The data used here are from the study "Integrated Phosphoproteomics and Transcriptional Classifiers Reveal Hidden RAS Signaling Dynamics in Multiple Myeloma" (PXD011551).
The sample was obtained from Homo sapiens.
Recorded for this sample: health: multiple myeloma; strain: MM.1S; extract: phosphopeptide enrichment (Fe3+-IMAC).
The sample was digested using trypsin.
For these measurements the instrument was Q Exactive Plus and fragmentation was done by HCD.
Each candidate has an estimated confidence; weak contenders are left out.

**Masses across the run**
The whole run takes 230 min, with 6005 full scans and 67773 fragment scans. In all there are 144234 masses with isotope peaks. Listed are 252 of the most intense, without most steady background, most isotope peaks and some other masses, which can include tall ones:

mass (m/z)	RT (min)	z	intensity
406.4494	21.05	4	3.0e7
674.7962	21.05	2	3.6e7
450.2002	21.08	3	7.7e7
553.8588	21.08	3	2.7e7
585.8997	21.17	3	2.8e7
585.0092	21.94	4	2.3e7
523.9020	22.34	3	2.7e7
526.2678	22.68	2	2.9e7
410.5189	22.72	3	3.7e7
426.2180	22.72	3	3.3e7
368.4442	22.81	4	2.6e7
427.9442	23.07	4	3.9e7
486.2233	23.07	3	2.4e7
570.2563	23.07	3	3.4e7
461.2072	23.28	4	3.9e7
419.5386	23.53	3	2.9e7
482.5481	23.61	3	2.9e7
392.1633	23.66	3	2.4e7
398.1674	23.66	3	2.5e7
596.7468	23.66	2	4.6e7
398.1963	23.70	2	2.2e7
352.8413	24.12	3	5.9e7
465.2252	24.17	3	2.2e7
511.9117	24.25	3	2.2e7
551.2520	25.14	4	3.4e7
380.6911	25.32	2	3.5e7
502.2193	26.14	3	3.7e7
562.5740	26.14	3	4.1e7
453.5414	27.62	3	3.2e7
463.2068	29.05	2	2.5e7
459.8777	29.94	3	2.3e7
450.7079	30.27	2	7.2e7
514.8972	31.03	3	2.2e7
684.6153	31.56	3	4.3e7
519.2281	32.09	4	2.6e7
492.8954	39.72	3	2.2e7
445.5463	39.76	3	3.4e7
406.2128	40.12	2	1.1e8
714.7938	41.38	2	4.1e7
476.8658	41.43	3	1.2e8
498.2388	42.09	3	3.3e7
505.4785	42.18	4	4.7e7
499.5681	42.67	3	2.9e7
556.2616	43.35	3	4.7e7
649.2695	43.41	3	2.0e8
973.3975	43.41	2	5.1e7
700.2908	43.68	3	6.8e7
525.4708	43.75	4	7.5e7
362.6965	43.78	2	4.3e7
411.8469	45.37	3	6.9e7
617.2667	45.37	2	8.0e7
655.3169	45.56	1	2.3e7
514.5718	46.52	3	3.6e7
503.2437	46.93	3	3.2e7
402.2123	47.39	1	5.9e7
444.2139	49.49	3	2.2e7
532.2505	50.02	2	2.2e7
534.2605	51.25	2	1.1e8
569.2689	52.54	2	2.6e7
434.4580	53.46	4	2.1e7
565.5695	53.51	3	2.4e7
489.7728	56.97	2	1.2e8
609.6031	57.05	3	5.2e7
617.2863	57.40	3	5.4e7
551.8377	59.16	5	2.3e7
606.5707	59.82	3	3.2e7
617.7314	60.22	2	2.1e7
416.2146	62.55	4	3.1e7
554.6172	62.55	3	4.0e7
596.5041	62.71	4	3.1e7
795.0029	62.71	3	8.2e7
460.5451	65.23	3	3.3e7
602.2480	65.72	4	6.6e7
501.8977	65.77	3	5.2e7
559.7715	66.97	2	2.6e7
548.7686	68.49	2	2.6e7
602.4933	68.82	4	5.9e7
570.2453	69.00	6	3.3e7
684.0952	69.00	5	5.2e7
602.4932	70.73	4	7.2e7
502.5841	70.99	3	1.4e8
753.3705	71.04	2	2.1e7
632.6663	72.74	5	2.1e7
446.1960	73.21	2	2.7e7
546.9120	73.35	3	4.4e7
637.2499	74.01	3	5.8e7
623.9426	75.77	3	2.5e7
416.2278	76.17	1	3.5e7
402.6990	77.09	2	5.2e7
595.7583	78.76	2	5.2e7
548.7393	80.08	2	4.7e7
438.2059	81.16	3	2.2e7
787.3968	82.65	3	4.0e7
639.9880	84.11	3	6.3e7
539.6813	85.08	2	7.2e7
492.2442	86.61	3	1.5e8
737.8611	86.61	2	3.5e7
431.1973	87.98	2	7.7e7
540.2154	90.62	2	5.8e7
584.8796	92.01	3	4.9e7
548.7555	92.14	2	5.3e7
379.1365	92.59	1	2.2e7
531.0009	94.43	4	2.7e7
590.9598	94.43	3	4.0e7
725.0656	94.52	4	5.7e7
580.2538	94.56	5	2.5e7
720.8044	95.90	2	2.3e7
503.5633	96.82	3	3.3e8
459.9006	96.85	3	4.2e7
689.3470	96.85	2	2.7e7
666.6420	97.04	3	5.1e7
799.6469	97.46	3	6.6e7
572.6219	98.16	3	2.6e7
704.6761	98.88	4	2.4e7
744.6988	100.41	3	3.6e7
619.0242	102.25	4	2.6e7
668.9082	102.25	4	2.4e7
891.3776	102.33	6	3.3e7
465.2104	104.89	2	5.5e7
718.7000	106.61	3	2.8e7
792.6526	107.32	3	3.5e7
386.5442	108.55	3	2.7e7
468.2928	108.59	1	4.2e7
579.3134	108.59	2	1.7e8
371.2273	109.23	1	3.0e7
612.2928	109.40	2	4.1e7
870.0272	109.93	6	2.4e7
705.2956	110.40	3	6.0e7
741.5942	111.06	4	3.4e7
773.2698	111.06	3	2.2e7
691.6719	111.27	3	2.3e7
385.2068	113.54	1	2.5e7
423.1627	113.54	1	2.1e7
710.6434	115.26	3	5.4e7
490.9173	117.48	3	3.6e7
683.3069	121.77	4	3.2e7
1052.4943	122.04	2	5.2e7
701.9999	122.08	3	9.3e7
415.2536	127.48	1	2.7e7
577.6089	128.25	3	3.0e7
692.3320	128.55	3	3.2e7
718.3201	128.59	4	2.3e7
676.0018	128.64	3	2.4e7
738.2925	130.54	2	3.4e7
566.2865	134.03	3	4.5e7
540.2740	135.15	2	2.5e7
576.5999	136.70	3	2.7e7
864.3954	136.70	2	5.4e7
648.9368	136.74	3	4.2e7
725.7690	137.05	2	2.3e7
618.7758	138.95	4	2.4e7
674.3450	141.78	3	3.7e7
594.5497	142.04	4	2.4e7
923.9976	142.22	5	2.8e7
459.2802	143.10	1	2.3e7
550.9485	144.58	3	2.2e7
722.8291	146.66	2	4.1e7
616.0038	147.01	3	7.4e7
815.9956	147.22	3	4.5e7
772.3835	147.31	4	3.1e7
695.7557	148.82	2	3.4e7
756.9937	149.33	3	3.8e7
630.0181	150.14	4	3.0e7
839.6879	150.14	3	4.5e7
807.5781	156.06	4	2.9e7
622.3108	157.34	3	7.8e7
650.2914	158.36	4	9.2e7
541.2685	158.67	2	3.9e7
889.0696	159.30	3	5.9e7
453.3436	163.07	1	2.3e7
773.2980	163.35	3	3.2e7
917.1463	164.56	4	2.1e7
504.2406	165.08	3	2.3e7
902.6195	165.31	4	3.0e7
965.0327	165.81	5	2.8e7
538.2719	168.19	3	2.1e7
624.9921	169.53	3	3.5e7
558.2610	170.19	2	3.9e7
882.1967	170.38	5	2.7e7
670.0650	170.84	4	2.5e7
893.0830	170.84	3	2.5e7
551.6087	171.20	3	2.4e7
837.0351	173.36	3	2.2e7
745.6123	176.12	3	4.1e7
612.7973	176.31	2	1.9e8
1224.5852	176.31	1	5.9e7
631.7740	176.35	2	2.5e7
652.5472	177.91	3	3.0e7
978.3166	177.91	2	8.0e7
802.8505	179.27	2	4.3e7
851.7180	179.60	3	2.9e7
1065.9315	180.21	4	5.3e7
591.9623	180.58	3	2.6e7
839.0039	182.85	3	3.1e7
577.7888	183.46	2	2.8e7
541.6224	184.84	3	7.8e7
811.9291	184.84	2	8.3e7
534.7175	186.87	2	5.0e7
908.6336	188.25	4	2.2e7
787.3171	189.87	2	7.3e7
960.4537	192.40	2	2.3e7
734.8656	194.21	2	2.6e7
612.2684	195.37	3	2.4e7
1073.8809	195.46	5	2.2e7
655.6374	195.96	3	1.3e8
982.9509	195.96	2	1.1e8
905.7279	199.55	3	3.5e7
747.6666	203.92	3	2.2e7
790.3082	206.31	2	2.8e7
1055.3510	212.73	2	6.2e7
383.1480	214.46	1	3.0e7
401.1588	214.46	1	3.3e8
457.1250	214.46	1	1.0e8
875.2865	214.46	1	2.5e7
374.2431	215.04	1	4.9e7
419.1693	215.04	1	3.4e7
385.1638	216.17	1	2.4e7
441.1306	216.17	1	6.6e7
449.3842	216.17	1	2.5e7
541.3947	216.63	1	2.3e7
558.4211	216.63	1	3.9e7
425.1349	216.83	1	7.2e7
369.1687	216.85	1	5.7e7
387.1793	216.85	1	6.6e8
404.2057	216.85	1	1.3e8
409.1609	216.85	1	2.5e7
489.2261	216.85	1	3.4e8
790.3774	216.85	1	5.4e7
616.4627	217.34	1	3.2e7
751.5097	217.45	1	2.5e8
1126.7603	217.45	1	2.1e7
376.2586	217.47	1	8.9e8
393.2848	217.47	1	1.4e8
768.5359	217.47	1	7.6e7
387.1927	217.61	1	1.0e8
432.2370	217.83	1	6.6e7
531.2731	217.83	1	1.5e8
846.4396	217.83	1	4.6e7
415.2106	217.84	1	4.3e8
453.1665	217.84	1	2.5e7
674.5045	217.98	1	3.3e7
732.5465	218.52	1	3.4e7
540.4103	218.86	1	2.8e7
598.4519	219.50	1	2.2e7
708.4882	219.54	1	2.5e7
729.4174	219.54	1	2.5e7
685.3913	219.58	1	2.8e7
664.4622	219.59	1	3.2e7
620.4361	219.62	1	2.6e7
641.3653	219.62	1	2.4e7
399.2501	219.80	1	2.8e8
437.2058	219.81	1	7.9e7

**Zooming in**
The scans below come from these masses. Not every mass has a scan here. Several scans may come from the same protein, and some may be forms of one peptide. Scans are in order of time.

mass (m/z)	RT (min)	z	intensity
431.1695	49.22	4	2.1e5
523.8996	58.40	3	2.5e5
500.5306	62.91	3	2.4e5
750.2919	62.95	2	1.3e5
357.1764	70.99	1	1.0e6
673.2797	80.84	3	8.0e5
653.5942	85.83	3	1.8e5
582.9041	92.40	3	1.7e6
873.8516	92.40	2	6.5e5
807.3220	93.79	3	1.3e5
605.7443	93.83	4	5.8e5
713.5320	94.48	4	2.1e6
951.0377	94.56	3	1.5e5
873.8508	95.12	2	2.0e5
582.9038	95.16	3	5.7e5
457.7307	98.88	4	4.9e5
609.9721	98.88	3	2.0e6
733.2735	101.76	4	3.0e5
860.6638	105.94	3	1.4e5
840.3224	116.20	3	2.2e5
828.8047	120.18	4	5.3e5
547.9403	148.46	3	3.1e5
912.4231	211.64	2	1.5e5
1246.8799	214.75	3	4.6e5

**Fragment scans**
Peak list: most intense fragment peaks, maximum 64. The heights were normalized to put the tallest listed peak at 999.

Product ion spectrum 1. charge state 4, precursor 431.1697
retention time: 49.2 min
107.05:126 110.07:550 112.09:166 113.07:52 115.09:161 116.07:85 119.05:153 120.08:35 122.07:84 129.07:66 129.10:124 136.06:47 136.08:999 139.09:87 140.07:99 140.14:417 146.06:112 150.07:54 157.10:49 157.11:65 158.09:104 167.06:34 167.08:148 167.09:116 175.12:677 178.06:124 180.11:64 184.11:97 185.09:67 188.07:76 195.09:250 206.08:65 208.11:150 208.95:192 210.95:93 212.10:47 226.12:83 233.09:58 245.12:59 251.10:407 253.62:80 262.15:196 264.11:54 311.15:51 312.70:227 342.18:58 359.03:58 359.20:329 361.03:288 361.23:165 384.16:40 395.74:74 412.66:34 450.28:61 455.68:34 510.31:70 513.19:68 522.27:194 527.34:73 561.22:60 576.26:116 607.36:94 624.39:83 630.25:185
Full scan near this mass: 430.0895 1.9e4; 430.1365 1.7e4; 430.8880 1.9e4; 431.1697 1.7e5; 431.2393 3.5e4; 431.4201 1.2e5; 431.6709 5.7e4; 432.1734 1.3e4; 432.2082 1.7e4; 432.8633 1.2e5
Assigned peaks:
immonium H: 110.07
immonium R-17: 112.09
immonium Y: 136.08
PS-28 internal: 157.10
y1-18: 157.11
y1-17: 158.09
PS-18 internal: 167.08
GH-28 internal: 167.09
y1: 175.12
y3^2: 180.11
PS internal: 185.09
GH internal: 195.09
y2-17: 245.12
a2: 251.10
y2: 262.15
y3-17: 342.18
y3: 359.20
y4: 522.27
y10-98^2: 576.26
Top candidate: DYGHS[Phospho]SSRDDYPSR
Probability: 40%
Other contenders: DYGHSS[Phospho]SRDDYPSR - 25%; DYGHSSS[Phospho]RDDYPSR - 20%
Same sequence; the site is what is uncertain.

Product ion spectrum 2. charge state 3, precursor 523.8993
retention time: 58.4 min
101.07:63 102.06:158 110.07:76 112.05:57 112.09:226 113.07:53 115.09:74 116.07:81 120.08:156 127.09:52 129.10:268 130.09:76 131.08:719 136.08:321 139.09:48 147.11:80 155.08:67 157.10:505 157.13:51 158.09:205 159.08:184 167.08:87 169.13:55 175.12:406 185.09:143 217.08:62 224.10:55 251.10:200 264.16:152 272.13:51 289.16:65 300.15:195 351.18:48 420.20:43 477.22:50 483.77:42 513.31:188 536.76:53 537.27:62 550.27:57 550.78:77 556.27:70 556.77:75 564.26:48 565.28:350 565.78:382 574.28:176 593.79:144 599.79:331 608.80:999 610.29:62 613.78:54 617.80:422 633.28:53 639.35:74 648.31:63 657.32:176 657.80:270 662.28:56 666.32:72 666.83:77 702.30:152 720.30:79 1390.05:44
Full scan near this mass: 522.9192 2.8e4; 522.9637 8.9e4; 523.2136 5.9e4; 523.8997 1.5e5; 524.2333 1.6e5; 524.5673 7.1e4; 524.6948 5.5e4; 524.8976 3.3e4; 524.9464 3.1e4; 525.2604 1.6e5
Assigned peaks:
immonium R-17: 112.09
a2: 131.08
y1-17: 158.09
b2: 159.08
y1: 175.12
y3-17: 272.13
y3: 289.16
y4: 420.20
y5: 477.22
y11-98^2: 536.76
y11-98^2 13C: 537.27
y6: 564.26
y12-98^2: 565.28
y12-98^2 13C: 565.78
y13-98^2: 608.80
y7-98: 633.28
y14-98^2: 657.32
Top candidate: SAPSGPVRSS[Phospho]SGMGGR
Probability: 70%
Other contenders: SAPSGPVRS[Phospho]SSGMGGR - 20%
Same sequence; the site is what is uncertain.

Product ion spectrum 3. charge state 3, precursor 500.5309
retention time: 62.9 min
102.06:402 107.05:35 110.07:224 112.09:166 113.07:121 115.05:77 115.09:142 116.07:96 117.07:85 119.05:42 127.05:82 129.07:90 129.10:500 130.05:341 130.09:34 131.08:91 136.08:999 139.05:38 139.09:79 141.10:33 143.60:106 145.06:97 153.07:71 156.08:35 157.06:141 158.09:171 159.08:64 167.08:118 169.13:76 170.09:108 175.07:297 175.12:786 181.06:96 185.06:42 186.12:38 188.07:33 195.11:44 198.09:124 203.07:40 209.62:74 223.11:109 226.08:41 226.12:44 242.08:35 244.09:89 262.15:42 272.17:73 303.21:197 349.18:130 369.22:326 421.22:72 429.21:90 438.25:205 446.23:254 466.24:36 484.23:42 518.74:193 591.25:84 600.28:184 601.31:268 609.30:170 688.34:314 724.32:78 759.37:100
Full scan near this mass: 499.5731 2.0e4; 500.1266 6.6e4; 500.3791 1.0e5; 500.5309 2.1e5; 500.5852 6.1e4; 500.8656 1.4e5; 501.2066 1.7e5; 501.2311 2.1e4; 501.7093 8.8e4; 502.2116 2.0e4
Assigned peaks:
immonium R-17: 112.09
immonium Y: 136.08
y1-17: 158.09
a2: 175.07
y1: 175.12
b2-18: 185.06
b2: 203.07
y2: 262.15
y3: 349.18
y4-17: 429.21
y4: 446.23
y8^2: 484.23
y9-98^2: 518.74
y10-98^2: 600.28
y5: 609.30
y6: 724.32
Top candidate: DSYS[Phospho]SRDYPSSR
Probability: 95%

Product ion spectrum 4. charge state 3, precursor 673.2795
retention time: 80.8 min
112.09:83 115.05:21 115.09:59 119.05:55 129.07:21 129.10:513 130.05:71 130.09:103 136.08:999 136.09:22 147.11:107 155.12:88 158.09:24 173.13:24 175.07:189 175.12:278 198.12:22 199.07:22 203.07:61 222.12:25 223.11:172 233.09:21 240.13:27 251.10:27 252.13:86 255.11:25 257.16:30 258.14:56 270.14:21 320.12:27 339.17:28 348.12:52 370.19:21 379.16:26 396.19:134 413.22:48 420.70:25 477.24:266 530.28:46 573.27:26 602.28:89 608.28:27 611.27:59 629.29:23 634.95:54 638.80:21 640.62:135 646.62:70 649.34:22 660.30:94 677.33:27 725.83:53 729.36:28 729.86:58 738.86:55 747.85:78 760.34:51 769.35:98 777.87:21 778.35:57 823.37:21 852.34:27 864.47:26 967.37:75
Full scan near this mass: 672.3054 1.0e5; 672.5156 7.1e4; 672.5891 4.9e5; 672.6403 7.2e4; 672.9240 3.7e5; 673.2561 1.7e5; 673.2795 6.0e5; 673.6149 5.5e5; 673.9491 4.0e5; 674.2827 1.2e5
Assigned peaks:
immonium R-17: 112.09
immonium Y: 136.08
y1-17: 158.09
a2: 175.07
y1: 175.12
b2: 203.07
SY-28 internal: 223.11
SY-18 internal: 233.09
SY internal: 251.10
y4^2: 252.13
y6^2: 339.17
b3-18: 348.12
y7^2: 420.70
y8^2: 477.24
y5-17: 573.27
precursor-98^3: 640.62
y6-17: 660.30
y6: 677.33
y14-98^2: 777.87
y7-17: 823.37
b8-98: 852.34
b9-98: 967.37
Top candidate: DSYSSSRS[Phospho]DLYSSGRDR
Probability: 35%
Other contenders: DSYS[Phospho]SSRSDLYSSGRDR - 25%; DSYSS[Phospho]SRSDLYSSGRDR - 20%; DSYSSS[Phospho]RSDLYSSGRDR - 20%
Same sequence; the site is what is uncertain.

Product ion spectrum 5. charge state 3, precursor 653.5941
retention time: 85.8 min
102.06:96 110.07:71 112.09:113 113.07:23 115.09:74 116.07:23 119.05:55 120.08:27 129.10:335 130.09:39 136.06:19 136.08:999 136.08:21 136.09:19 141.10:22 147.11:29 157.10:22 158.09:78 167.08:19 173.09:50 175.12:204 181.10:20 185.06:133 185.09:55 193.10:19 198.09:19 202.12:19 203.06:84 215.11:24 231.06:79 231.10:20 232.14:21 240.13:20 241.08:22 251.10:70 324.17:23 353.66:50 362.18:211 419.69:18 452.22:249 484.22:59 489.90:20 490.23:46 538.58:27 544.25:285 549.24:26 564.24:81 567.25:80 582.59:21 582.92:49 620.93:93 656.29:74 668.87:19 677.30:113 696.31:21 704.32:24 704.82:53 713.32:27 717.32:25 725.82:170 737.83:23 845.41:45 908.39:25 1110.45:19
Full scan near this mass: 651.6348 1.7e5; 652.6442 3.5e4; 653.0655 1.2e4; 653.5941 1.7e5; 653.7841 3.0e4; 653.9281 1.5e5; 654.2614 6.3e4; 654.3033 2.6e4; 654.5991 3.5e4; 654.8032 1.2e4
Assigned peaks:
immonium R-17: 112.09
immonium Y: 136.08
PS-28 internal: 157.10
y1-17: 158.09
PS-18 internal: 167.08
y1: 175.12
PS internal: 185.09
a2: 203.06
y2-17: 215.11
b2: 231.06
y2: 232.14
y6-17^2: 353.66
y6^2: 362.18
y7^2: 419.69
y4: 452.22
y5-18: 549.24
y10-98^2: 564.24
y5: 567.25
precursor-98^3: 620.93
Top candidate: DDYPSRGYS[Phospho]DRDGYGR
Probability: 60%
Other contenders: DDYPS[Phospho]RGYSDRDGYGR - 20%; DDY[Phospho]PSRGYSDRDGYGR - 10%
Same sequence; the site is what is uncertain.

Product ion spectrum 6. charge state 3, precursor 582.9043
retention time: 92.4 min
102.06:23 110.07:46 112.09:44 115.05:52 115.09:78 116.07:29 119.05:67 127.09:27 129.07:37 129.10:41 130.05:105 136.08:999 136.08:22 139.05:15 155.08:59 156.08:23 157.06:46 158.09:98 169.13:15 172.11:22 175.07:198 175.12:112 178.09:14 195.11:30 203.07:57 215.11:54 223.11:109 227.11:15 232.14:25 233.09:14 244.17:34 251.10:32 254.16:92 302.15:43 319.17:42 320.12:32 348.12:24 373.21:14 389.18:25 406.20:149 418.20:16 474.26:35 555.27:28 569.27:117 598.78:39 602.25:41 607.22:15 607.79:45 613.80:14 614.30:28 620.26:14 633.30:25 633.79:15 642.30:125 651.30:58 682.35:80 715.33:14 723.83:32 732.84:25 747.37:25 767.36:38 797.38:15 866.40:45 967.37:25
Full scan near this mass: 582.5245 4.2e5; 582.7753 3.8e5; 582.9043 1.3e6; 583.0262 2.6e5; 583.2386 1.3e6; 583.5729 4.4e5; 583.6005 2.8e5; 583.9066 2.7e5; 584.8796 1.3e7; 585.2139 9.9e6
Assigned peaks:
immonium R-17: 112.09
immonium Y: 136.08
y1-17: 158.09
a2: 175.07
y1: 175.12
b2: 203.07
y2-17: 215.11
SY-28 internal: 223.11
y2: 232.14
SY-18 internal: 233.09
SY internal: 251.10
y3-17: 302.15
y3: 319.17
b3-18: 348.12
y4-17: 389.18
y4: 406.20
SSSR internal: 418.20
y10-98^2: 555.27
y5: 569.27
y11-98^2: 598.78
y12-98^2: 642.30
y6: 682.35
y13-98^2: 723.83
y7: 797.38
y8-98: 866.40
b9-98: 967.37
Top candidate: DSYSSSRS[Phospho]DLYSSGR
Probability: 65%
Other contenders: DSYSSS[Phospho]RSDLYSSGR - 25%; DSYS[Phospho]SSRSDLYSSGR - 5%
Same sequence; the site is what is uncertain.

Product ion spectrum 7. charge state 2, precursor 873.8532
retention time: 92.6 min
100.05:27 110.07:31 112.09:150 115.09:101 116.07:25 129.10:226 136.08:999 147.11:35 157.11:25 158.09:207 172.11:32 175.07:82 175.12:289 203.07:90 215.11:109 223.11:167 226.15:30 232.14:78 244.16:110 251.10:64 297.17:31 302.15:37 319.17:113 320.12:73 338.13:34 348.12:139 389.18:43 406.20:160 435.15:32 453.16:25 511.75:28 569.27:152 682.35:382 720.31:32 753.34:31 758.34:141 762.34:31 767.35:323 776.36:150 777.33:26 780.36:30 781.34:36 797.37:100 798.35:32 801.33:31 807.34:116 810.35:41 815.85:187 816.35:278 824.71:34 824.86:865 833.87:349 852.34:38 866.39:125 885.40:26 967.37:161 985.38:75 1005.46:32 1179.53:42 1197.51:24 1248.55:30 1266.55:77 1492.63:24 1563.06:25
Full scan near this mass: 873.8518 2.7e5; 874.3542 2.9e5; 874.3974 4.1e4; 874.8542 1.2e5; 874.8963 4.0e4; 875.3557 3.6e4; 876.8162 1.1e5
Assigned peaks:
immonium R-17: 112.09
immonium Y: 136.08
y1-18: 157.11
y1-17: 158.09
a2: 175.07
y1: 175.12
b2: 203.07
y2-17: 215.11
SY-28 internal: 223.11
y2: 232.14
SY internal: 251.10
y3-17: 302.15
y3: 319.17
a3: 338.13
b3-18: 348.12
y4-17: 389.18
y4: 406.20
b4-18: 435.15
b4: 453.16
y9-98^2: 511.75
y5: 569.27
y6: 682.35
y14-98^2: 767.35
y7-17: 780.36
y7: 797.37
y14-18^2: 807.34
precursor-98^2: 824.86
b8-98: 852.34
y8-98: 866.39
b9-98: 967.37
Top candidate: DSYSSSRS[Phospho]DLYSSGR
Probability: 95%

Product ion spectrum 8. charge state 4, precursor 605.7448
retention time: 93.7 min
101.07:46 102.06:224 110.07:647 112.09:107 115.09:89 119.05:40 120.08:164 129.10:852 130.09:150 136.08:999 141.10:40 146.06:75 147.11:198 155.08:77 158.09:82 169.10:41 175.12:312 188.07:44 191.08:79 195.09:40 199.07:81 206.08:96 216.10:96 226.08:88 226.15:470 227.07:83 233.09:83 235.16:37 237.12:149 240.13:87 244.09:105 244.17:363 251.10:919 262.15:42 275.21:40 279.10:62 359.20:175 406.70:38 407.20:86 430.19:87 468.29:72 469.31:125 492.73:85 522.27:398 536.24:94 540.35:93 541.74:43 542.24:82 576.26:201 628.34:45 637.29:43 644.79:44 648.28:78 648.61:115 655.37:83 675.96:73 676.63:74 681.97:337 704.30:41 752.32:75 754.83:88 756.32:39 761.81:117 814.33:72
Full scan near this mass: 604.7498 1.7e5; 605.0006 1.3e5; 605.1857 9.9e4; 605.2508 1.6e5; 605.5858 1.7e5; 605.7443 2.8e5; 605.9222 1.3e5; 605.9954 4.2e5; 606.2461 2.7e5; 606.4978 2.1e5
Assigned peaks:
immonium H: 110.07
immonium R-17: 112.09
immonium Y: 136.08
y1-17: 158.09
y1: 175.12
GH internal: 195.09
a2: 251.10
y2: 262.15
b2: 279.10
y3: 359.20
y4: 522.27
TYRD internal: 536.24
y9^2: 541.74
y10-98^2: 576.26
y11-98^2: 644.79
y6: 752.32
y13-98^2: 754.83
b6: 814.33
Top candidate: DYTYRDYGHS[Phospho]SSRDDYPSR
Probability: 85%
Other contenders: DYTYRDYGHSS[Phospho]SRDDYPSR - 10%; DYTYRDYGHSSS[Phospho]RDDYPSR - 5%
Same sequence; the site is what is uncertain.

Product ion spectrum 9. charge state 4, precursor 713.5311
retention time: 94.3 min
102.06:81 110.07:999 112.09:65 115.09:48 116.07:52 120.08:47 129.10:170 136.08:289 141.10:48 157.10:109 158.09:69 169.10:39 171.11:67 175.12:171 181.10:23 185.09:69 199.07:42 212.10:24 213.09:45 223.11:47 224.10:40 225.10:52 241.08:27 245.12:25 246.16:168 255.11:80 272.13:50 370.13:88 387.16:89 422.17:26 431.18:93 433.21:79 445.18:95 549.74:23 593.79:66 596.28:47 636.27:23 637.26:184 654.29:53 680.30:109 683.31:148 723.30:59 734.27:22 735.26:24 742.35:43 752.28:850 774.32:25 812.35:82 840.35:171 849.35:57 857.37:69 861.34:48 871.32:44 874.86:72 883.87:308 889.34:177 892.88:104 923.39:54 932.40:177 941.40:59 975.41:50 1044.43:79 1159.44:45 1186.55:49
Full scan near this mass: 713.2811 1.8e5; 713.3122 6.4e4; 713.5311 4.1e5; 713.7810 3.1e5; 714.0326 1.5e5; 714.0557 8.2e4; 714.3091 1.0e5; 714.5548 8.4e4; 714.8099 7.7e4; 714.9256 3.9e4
Assigned peaks:
immonium E: 102.06
immonium H: 110.07
immonium R-17: 112.09
immonium Y: 136.08
PS-28 internal: 157.10
y1-17: 158.09
y1: 175.12
PS internal: 185.09
y2-17: 245.12
b2-17: 255.11
b2: 272.13
b3-17: 370.13
b3: 387.16
y4: 433.21
b7^2: 445.18
y5: 596.28
b5: 637.26
y6: 683.31
b6-18: 734.27
b6-17: 735.26
b6: 752.28
y7: 812.35
y15-98^2: 840.35
b7-18: 871.32
y16-98^2: 883.87
b7: 889.34
y17-98^2: 932.40
y8: 975.41
y9-98: 1044.43
Top candidate: DRDYSDHPSGGSYRDS[Phospho]YESYGNSR isolated at M+1
Probability: 50%
Other contenders: DRDYSDHPSGGS[Phospho]YRDSYESYGNSR isolated at M+1 - 25%; DRDYSDHPS[Phospho]GGSYRDSYESYGNSR isolated at M+1 - 20%
Same sequence; the site is what is uncertain.

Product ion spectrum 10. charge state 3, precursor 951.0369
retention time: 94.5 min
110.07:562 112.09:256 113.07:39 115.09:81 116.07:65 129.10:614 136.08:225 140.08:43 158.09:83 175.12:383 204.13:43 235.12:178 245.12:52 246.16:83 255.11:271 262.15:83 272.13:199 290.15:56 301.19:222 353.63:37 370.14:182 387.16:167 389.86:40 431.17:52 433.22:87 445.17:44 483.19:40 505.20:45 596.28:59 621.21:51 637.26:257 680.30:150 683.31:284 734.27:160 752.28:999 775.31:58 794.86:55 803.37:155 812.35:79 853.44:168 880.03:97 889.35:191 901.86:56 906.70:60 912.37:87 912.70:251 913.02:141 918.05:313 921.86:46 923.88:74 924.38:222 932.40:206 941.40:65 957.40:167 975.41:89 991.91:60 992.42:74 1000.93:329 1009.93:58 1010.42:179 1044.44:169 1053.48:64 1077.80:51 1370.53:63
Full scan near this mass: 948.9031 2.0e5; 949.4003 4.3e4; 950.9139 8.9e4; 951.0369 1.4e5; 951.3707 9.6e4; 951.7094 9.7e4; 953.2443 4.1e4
Assigned peaks:
immonium H: 110.07
immonium R-17: 112.09
immonium Y: 136.08
y1-17: 158.09
y1: 175.12
HP internal: 235.12
y2-17: 245.12
b2-17: 255.11
y2: 262.15
b2: 272.13
b3-17: 370.14
b3: 387.16
y4: 433.22
b7^2: 445.17
y5: 596.28
b5: 637.26
y6: 683.31
b6-18: 734.27
b6: 752.28
y7: 812.35
b7: 889.35
precursor-98^3: 918.05
y17-98^2: 932.40
y8-18: 957.40
y8: 975.41
y18-98^2: 1000.93
y9-98: 1044.44
Top candidate: DRDYSDHPSGGSYRDS[Phospho]YESYGNSR isolated at M+1
Probability: 85%
Other contenders: DRDYSDHPSGGS[Phospho]YRDSYESYGNSR isolated at M+1 - 5%; DRDYSDHPS[Phospho]GGSYRDSYESYGNSR isolated at M+1 - 5%
Same sequence; the site is what is uncertain.

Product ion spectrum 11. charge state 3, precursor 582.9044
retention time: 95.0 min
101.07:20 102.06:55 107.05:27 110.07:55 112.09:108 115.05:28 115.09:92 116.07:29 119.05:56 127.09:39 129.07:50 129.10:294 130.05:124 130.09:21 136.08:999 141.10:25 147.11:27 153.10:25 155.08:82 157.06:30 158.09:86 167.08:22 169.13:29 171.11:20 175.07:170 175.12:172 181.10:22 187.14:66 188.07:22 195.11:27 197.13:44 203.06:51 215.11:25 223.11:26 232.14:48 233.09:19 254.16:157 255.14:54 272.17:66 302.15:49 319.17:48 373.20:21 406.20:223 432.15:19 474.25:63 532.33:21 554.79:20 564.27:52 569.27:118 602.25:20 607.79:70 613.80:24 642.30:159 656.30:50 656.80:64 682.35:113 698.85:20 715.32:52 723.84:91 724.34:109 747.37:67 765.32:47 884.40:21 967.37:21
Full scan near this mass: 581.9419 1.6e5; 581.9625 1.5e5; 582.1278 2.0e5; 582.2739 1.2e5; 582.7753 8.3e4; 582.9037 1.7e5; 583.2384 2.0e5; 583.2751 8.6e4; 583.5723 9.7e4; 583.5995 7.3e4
The same neutral mass as scan 7, at another charge, but 2 min later. A modification may sit on another residue here, which would move the fragments between the two sites. Shared peaks include scan 7's b2, y1, y2, y3, y4, y5 and y6.
Assigned peaks:
immonium R-17: 112.09
immonium Y: 136.08
y1-17: 158.09
a2: 175.07
y1: 175.12
b2: 203.06
y2-17: 215.11
y2: 232.14
y3-17: 302.15
y3: 319.17
y4: 406.20
b7^2: 432.15
y10^2: 564.27
y5: 569.27
y11^2: 607.79
y12-98^2: 642.30
y6: 682.35
y13-98^2: 723.84
y13-98^2 13C: 724.34
b7-98: 765.32
y8: 884.40
b9-98: 967.37
Top candidate: DSYS[Phospho]SSRSDLYSSGR
Probability: 95%

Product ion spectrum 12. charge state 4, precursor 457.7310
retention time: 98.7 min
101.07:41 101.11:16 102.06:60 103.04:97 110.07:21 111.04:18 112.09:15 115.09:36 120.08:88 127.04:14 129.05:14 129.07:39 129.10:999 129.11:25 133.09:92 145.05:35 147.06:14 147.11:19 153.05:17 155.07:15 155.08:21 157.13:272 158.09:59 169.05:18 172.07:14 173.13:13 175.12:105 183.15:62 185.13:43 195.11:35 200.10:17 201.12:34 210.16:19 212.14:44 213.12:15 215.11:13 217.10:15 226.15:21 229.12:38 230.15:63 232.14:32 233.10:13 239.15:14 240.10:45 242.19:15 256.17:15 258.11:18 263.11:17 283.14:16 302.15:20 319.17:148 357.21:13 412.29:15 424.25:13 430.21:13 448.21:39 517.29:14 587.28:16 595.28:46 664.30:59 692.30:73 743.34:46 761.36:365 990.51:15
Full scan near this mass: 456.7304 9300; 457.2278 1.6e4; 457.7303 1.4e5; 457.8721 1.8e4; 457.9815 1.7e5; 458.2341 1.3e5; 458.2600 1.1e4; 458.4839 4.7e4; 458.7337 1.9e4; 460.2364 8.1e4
Assigned peaks:
immonium Q: 101.07
immonium K: 101.11
immonium E: 102.06
immonium R-17: 112.09
immonium F: 120.08
a2: 157.13
y1-17: 158.09
y1: 175.12
b2: 185.13
y2-17: 215.11
y2: 232.14
y3-17: 302.15
y3: 319.17
KVE internal: 357.21
b4: 412.29
y4-18: 430.21
y4: 448.21
y5: 595.28
y6-98: 664.30
y7-98: 761.36
y9-98: 990.51
Top candidate: AIKVEQATKPS[Phospho]FESGR
Probability: 98%

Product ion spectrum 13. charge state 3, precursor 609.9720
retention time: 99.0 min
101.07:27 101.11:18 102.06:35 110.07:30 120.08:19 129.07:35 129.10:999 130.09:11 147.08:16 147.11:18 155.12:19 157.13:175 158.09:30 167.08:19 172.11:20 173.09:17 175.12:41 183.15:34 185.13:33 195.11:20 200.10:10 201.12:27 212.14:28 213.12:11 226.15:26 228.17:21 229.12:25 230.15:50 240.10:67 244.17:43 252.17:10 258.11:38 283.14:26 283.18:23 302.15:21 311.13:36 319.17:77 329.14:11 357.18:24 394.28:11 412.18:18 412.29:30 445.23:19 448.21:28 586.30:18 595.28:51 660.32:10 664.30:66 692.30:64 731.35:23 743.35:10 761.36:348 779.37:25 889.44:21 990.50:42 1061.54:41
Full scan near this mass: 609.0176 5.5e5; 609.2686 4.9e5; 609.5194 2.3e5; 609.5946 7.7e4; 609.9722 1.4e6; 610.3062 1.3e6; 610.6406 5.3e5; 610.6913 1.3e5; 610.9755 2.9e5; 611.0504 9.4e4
Same neutral mass as scan 12, at another charge and at about the same time. Shared peaks include scan 12's b2, b4, y1, y3, y4 and y5.
Assigned peaks:
immonium Q: 101.07
immonium K: 101.11
immonium E: 102.06
immonium F: 120.08
a2: 157.13
y1-17: 158.09
y1: 175.12
b2: 185.13
y3-17: 302.15
EQA-18 internal: 311.13
y3: 319.17
EQA internal: 329.14
VEQ internal: 357.18
b4-18: 394.28
b4: 412.29
y8-98^2: 445.23
y4: 448.21
y15^3: 586.30
y5: 595.28
y6-98: 664.30
y7-98: 761.36
y8-98: 889.44
y9-98: 990.50
y10-98: 1061.54
Top candidate: AIKVEQATKPS[Phospho]FESGR
Probability: 98%

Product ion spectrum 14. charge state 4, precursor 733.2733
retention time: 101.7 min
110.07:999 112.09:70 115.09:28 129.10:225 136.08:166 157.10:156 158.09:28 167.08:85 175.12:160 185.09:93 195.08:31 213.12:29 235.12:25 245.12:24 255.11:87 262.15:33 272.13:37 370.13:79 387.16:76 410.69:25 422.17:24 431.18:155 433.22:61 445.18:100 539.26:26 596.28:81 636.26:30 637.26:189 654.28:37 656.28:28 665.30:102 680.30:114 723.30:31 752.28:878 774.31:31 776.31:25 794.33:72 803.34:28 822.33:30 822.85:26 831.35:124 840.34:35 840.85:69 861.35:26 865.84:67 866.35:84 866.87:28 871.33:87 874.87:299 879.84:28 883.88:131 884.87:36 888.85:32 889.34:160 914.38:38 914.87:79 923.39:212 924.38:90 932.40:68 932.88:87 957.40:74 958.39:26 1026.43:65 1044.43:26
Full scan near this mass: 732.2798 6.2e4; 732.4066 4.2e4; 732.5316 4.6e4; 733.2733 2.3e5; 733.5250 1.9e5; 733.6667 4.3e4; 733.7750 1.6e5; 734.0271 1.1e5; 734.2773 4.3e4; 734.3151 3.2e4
Assigned peaks:
immonium H: 110.07
immonium R-17: 112.09
immonium Y: 136.08
y1-17: 158.09
y1: 175.12
HP internal: 235.12
y2-17: 245.12
b2-17: 255.11
y2: 262.15
b2: 272.13
b3-17: 370.13
b3: 387.16
y4: 433.22
b7^2: 445.18
y5: 596.28
b5: 637.26
y6-98: 665.30
b6: 752.28
a7: 861.35
b7-18: 871.33
b7: 889.34
y8-98: 957.40
y9-98: 1044.43
Top candidate: DRDYSDHPS[Phospho]GGSYRDSYES[Phospho]YGNSR
Probability: 45%
Other contenders: DRDYSDHPSGGS[Phospho]YRDSYES[Phospho]YGNSR - 25%; DRDYSDHPSGGSY[Phospho]RDSYES[Phospho]YGNSR - 15%; DRDYSDHPSGGSYRDS[Phospho]YES[Phospho]YGNSR - 10%
Same sequence; the site is what is uncertain.

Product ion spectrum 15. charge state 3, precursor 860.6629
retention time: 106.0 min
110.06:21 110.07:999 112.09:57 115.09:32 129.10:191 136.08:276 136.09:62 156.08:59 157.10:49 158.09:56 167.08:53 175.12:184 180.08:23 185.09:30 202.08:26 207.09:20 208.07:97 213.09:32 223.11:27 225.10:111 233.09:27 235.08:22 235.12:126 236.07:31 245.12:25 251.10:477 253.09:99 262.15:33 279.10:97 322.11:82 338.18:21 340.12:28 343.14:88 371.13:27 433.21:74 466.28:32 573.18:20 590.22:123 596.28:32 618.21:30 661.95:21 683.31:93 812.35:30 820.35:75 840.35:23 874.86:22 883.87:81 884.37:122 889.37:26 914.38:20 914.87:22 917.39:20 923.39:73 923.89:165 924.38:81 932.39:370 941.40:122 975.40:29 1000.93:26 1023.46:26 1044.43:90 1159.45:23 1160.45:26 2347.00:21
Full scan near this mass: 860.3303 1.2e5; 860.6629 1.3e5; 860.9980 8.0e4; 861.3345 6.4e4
Assigned peaks:
immonium H: 110.07
immonium R-17: 112.09
immonium Y: 136.08
PS-28 internal: 157.10
y1-17: 158.09
PS-18 internal: 167.08
y1: 175.12
PS internal: 185.09
NS internal: 202.08
DH-28 internal: 225.10
HP internal: 235.12
y2-17: 245.12
a2: 251.10
DH internal: 253.09
y2: 262.15
b2: 279.10
SDH-18 internal: 322.11
SDH internal: 340.12
y4: 433.21
a5: 590.22
y5: 596.28
b5: 618.21
y6: 683.31
y7: 812.35
y15-98^2: 840.35
y16-98^2: 883.87
y16-98^2 13C: 884.37
y17-98^2: 932.39
y8: 975.40
y18-98^2: 1000.93
y9-98: 1044.43
y10-98: 1159.45
y10-98 13C: 1160.45
Top candidate: DYSDHPSGGSYRDS[Phospho]YESYGNSR isolated at M+1
Probability: 95%

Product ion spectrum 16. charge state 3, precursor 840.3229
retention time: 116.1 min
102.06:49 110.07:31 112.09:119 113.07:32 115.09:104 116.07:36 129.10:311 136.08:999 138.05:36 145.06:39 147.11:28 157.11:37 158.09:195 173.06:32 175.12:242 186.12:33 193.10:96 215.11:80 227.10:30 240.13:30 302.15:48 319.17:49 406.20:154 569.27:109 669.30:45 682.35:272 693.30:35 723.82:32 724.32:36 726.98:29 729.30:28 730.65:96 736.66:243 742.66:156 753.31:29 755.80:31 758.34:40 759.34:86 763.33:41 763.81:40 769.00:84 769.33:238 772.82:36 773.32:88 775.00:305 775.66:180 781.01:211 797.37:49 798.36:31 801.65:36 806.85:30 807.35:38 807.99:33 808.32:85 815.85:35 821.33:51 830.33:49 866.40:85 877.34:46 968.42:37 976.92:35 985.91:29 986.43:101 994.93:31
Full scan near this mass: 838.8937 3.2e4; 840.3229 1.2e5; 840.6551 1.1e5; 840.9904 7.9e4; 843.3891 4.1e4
Against scan 7, the neutral mass is about 772.26 Da heavier. Recurring here: scan 7's y1, y3, y4, y5, y6 and y7.
Assigned peaks:
immonium R-17: 112.09
immonium Y: 136.08
a2: 145.06
y1-18: 157.11
y1-17: 158.09
b2: 173.06
y1: 175.12
y2-17: 215.11
y3-17: 302.15
y3: 319.17
y4: 406.20
y5: 569.27
y6: 682.35
b7: 693.30
b14-98^2: 729.30
y13-18^2: 763.81
y13^2: 772.82
y7: 797.37
b8: 808.32
y8-98: 866.40
b9-98: 877.34
Top candidate: DGYGGSRDS[Phospho]YSSSRS[Phospho]DLYSSGR
Probability: 60%
Other contenders: DGYGGSRDSYS[Phospho]SSRS[Phospho]DLYSSGR - 5%; DGYGGSRDS[Phospho]YSSS[Phospho]RSDLYSSGR - 5%; DGYGGSRDSYSSS[Phospho]RS[Phospho]DLYSSGR - 5%
Same sequence; the site is what is uncertain.

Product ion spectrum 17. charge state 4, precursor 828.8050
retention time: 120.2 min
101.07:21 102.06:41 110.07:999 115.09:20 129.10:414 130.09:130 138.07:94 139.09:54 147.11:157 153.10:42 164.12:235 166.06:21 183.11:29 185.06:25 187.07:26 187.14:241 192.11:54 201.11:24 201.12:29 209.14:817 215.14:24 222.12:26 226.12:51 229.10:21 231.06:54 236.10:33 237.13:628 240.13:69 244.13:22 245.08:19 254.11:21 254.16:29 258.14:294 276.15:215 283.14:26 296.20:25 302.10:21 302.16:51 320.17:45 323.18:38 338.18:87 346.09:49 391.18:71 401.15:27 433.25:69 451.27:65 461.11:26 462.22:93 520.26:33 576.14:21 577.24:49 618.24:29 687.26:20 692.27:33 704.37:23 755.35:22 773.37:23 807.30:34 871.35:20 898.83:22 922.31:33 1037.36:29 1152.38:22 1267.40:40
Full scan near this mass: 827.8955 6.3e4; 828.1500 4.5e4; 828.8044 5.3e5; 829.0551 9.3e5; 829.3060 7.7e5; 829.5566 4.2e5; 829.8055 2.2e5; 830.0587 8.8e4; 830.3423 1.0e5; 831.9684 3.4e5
Assigned peaks:
immonium E: 102.06
immonium H: 110.07
y1-18: 129.10
y1-17: 130.09
y1: 147.11
VT-18 internal: 183.11
DA internal: 187.07
TL-28 internal: 187.14
PM-28 internal: 201.11
VT internal: 201.12
a2: 209.14
TL internal: 215.14
PM internal: 229.10
DD internal: 231.06
b2: 237.13
DK internal: 244.13
DE internal: 245.08
PR internal: 254.16
y2-18: 258.14
y2: 276.15
DDA internal: 302.10
b3-18: 320.17
b3: 338.18
DDD internal: 346.09
y3: 391.18
PMGD internal: 401.15
b4-18: 433.25
b4: 451.27
DDDD internal: 461.11
y4: 462.22
y5: 577.24
y6: 692.27
b7-98: 704.37
y7: 807.30
y9: 1037.36
y10: 1152.38
y11: 1267.40
Top candidate: HVTLPSS[Phospho]PRS[Phospho]NT[Phospho]PMGDKDDDDDDDADEK
Probability: 65%
Other contenders: HVTLPS[Phospho]SPRS[Phospho]NT[Phospho]PMGDKDDDDDDDADEK - 20%; HVTLPS[Phospho]S[Phospho]PRSNT[Phospho]PMGDKDDDDDDDADEK - 5%
Same sequence; the site is what is uncertain.

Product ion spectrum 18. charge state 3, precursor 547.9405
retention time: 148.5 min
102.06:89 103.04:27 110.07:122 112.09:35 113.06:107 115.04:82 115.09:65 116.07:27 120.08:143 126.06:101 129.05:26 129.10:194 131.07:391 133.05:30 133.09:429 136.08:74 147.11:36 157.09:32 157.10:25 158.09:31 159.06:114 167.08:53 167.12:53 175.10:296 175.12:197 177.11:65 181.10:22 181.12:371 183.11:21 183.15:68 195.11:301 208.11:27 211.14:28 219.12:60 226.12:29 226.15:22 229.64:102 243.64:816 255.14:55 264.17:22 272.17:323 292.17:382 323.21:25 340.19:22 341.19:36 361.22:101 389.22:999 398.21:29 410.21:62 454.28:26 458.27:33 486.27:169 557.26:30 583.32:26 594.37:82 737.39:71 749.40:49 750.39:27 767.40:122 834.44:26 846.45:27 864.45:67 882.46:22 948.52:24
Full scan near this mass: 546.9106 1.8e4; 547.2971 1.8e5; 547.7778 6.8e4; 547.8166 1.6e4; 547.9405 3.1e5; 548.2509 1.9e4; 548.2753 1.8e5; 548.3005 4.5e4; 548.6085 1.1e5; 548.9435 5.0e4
Assigned peaks:
immonium E: 102.06
immonium R-17: 112.09
y1-17: 158.09
a2: 167.12
y1: 175.12
b2: 195.11
y2-17: 255.14
a3: 264.17
y2: 272.17
b3: 292.17
PLE internal: 340.19
y3-98: 341.19
a4: 361.22
b4: 389.22
a5: 458.27
b5: 486.27
y5-98: 557.26
b6: 583.32
y7-98: 767.40
y8-98: 864.45
Top candidate: PPPPPPPPPLESS[Phospho]PR
Probability: 65%
Other contenders: PPPPPPPPPLES[Phospho]SPR - 30%
Same sequence; the site is what is uncertain.

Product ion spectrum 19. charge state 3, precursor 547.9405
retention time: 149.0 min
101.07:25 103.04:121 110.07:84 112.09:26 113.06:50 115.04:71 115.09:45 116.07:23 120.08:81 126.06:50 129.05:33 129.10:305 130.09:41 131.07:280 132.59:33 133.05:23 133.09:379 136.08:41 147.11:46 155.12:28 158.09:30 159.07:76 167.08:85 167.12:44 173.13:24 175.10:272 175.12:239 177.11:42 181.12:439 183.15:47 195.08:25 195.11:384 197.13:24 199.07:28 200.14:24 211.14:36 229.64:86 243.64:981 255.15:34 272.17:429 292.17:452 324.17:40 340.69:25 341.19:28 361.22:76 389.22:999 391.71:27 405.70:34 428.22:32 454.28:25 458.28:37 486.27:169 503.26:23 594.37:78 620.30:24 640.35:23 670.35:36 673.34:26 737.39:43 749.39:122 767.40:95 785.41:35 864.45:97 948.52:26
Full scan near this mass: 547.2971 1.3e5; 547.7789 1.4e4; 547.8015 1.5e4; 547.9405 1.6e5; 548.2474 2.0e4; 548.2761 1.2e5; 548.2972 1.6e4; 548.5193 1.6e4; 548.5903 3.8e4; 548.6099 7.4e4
Assigned peaks:
immonium R-17: 112.09
y1-17: 158.09
a2: 167.12
y1: 175.12
b2: 195.11
y2-17: 255.15
y2: 272.17
b3: 292.17
a4: 361.22
b4: 389.22
y4-98: 428.22
a5: 458.28
b5: 486.27
y6-98: 670.35
y7-98: 767.40
y8-98: 864.45
Top candidate: PPPPPPPPPLESS[Phospho]PR
Probability: 70%
Other contenders: PPPPPPPPPLES[Phospho]SPR - 30%
Same sequence; the site is what is uncertain.

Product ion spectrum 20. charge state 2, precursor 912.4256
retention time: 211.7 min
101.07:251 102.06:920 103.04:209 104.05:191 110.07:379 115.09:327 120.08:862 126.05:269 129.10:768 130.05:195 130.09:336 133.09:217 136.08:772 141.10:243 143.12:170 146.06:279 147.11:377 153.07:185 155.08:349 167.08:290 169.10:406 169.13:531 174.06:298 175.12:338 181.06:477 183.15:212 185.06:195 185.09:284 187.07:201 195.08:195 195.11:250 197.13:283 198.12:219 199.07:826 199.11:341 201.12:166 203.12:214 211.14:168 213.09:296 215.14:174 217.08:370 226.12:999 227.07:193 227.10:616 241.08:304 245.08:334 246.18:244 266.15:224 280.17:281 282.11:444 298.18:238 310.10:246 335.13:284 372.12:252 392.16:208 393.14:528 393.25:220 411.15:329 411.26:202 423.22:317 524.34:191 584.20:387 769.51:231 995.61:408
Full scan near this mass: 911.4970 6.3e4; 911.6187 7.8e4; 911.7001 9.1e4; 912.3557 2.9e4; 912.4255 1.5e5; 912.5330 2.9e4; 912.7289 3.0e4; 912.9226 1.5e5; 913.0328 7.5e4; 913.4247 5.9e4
Assigned peaks:
immonium E: 102.06
immonium M: 104.05
y1-18: 129.10
y1-17: 130.09
a1: 146.06
y1: 147.11
b1: 174.06
y2: 246.18
b3-98: 372.12
y7: 769.51
y9: 995.61
Top candidate: [Acetyl]-MES[Phospho]ETEPEPVTLLVK
Probability: 70%
Other contenders: [Acetyl]-MESET[Phospho]EPEPVTLLVK - 20%
Same sequence; the site is what is uncertain.

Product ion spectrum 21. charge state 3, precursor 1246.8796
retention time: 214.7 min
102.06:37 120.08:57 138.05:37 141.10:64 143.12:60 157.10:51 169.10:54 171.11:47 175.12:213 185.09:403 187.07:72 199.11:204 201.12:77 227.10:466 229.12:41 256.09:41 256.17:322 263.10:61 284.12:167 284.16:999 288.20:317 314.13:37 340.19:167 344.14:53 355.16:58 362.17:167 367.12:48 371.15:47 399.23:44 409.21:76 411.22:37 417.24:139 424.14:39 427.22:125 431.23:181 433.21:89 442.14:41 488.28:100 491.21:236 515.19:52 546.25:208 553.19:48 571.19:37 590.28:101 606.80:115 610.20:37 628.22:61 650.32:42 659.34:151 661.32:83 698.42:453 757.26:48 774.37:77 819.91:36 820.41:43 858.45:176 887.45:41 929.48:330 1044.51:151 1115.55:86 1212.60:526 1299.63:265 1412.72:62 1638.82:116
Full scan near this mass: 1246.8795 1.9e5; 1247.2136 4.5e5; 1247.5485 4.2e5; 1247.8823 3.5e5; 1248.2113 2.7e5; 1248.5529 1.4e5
Assigned peaks:
immonium E: 102.06
immonium F: 120.08
PA-28 internal: 141.10
AV-28 internal: 143.12
a2: 157.10
PA internal: 169.10
AV internal: 171.11
y1: 175.12
b2: 185.09
EG internal: 187.07
EP-28 internal: 199.11
LS internal: 201.12
EP internal: 227.10
DL internal: 229.12
a3: 256.17
FD internal: 263.10
GEP internal: 284.12
b3: 284.16
y2: 288.20
PEL internal: 340.19
DLD internal: 344.14
PADA internal: 355.16
VFD internal: 362.17
SPAD internal: 371.15
PLAE internal: 411.22
y3: 417.24
PELS internal: 427.22
b4: 431.23
AVFD internal: 433.21
y4: 488.28
FDLD internal: 491.21
PADAC[Carbamidomethyl] internal: 515.19
b5: 546.25
LET[Phospho]E internal: 553.19
y11^2: 606.80
y12^2: 650.32
b6: 659.34
y6: 698.42
b7: 774.37
y15^2: 819.91
y15^2 13C: 820.41
y7: 858.45
b8: 887.45
y8: 929.48
y9: 1044.51
y10: 1115.55
y11: 1212.60
y12: 1299.63
y13: 1412.72
y15: 1638.82
Top candidate: [Acetyl]-AAVFDLDLET[Phospho]EEGSEGEGEPELSPADAC[Carbamidomethyl]PLAELR
Probability: 55%
Other contenders: [Acetyl]-AAVFDLDLETEEGS[Phospho]EGEGEPELSPADAC[Carbamidomethyl]PLAELR - 40%
Same sequence; the site is what is uncertain.

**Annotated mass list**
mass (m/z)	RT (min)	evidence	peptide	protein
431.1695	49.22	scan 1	DYGHS[Phospho]SSRDDYPSR (site uncertain)	RBMX (or a close relative)
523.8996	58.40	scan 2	SAPSGPVRSS[Phospho]SGMGGR (site uncertain)	RBMX
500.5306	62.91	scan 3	DSYS[Phospho]SRDYPSSR	RBMX (or a close relative)
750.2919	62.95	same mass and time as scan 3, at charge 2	DSYS[Phospho]SRDYPSSR	RBMX (or a close relative)
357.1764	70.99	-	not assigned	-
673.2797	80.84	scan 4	DSYSSSRS[Phospho]DLYSSGRDR (site uncertain)	RBMX
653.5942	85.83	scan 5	DDYPSRGYS[Phospho]DRDGYGR (site uncertain)	RBMX
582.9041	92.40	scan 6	DSYSSSRS[Phospho]DLYSSGR (site uncertain)	RBMX
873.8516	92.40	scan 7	DSYSSSRS[Phospho]DLYSSGR	RBMX
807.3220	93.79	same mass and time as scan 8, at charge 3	DYTYRDYGHS[Phospho]SSRDDYPSR (site uncertain)	RBMX (or a close relative)
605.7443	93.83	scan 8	DYTYRDYGHS[Phospho]SSRDDYPSR (site uncertain)	RBMX (or a close relative)
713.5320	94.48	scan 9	DRDYSDHPSGGSYRDS[Phospho]YESYGNSR isolated at M+1 (site uncertain)	RBMX (or a close relative)
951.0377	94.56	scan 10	DRDYSDHPSGGSYRDS[Phospho]YESYGNSR isolated at M+1 (site uncertain)	RBMX (or a close relative)
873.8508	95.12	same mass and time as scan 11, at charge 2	DSYS[Phospho]SSRSDLYSSGR	RBMX
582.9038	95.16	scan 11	DSYS[Phospho]SSRSDLYSSGR	RBMX
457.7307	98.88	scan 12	AIKVEQATKPS[Phospho]FESGR	RBMX
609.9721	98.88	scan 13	AIKVEQATKPS[Phospho]FESGR	RBMX
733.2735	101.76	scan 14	DRDYSDHPS[Phospho]GGSYRDSYES[Phospho]YGNSR (site uncertain)	RBMX (or a close relative)
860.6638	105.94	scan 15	DYSDHPSGGSYRDS[Phospho]YESYGNSR isolated at M+1	RBMX (or a close relative)
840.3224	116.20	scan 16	DGYGGSRDS[Phospho]YSSSRS[Phospho]DLYSSGR (uncertain)	RBMX, if the peptide is right
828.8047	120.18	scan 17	HVTLPSS[Phospho]PRS[Phospho]NT[Phospho]PMGDKDDDDDDDADEK (site uncertain)	UBR4
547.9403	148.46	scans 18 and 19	PPPPPPPPPLESS[Phospho]PR (site uncertain)	UBR4
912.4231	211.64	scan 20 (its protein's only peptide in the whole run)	[Acetyl]-MES[Phospho]ETEPEPVTLLVK (site uncertain)	HERPUD1 (rests on one peptide)
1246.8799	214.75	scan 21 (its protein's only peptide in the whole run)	[Acetyl]-AAVFDLDLET[Phospho]EEGSEGEGEPELSPADAC[Carbamidomethyl]PLAELR (site uncertain)	RPS6KB2 (rests on one peptide)

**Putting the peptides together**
- Scans 1, 2, 3, 4, 5, 6, 7, 8, 9, 10, 11, 12, 13, 14 and 15: 10 peptides of RNA-binding motif protein, X chromosome (RBMX, P38159). These scans cover residues 78-93, 165-180, 218-229, 240-292 and 325-341 of its 391 residues. 5 of the peptides could also come from a close relative. Scan 16 may belong here too.
- Scans 17, 18 and 19: 2 peptides of E3 ubiquitin-protein ligase UBR4 (UBR4, Q5T4S7). These scans cover residues 608-622 and 2713-2740 of its 5183 residues.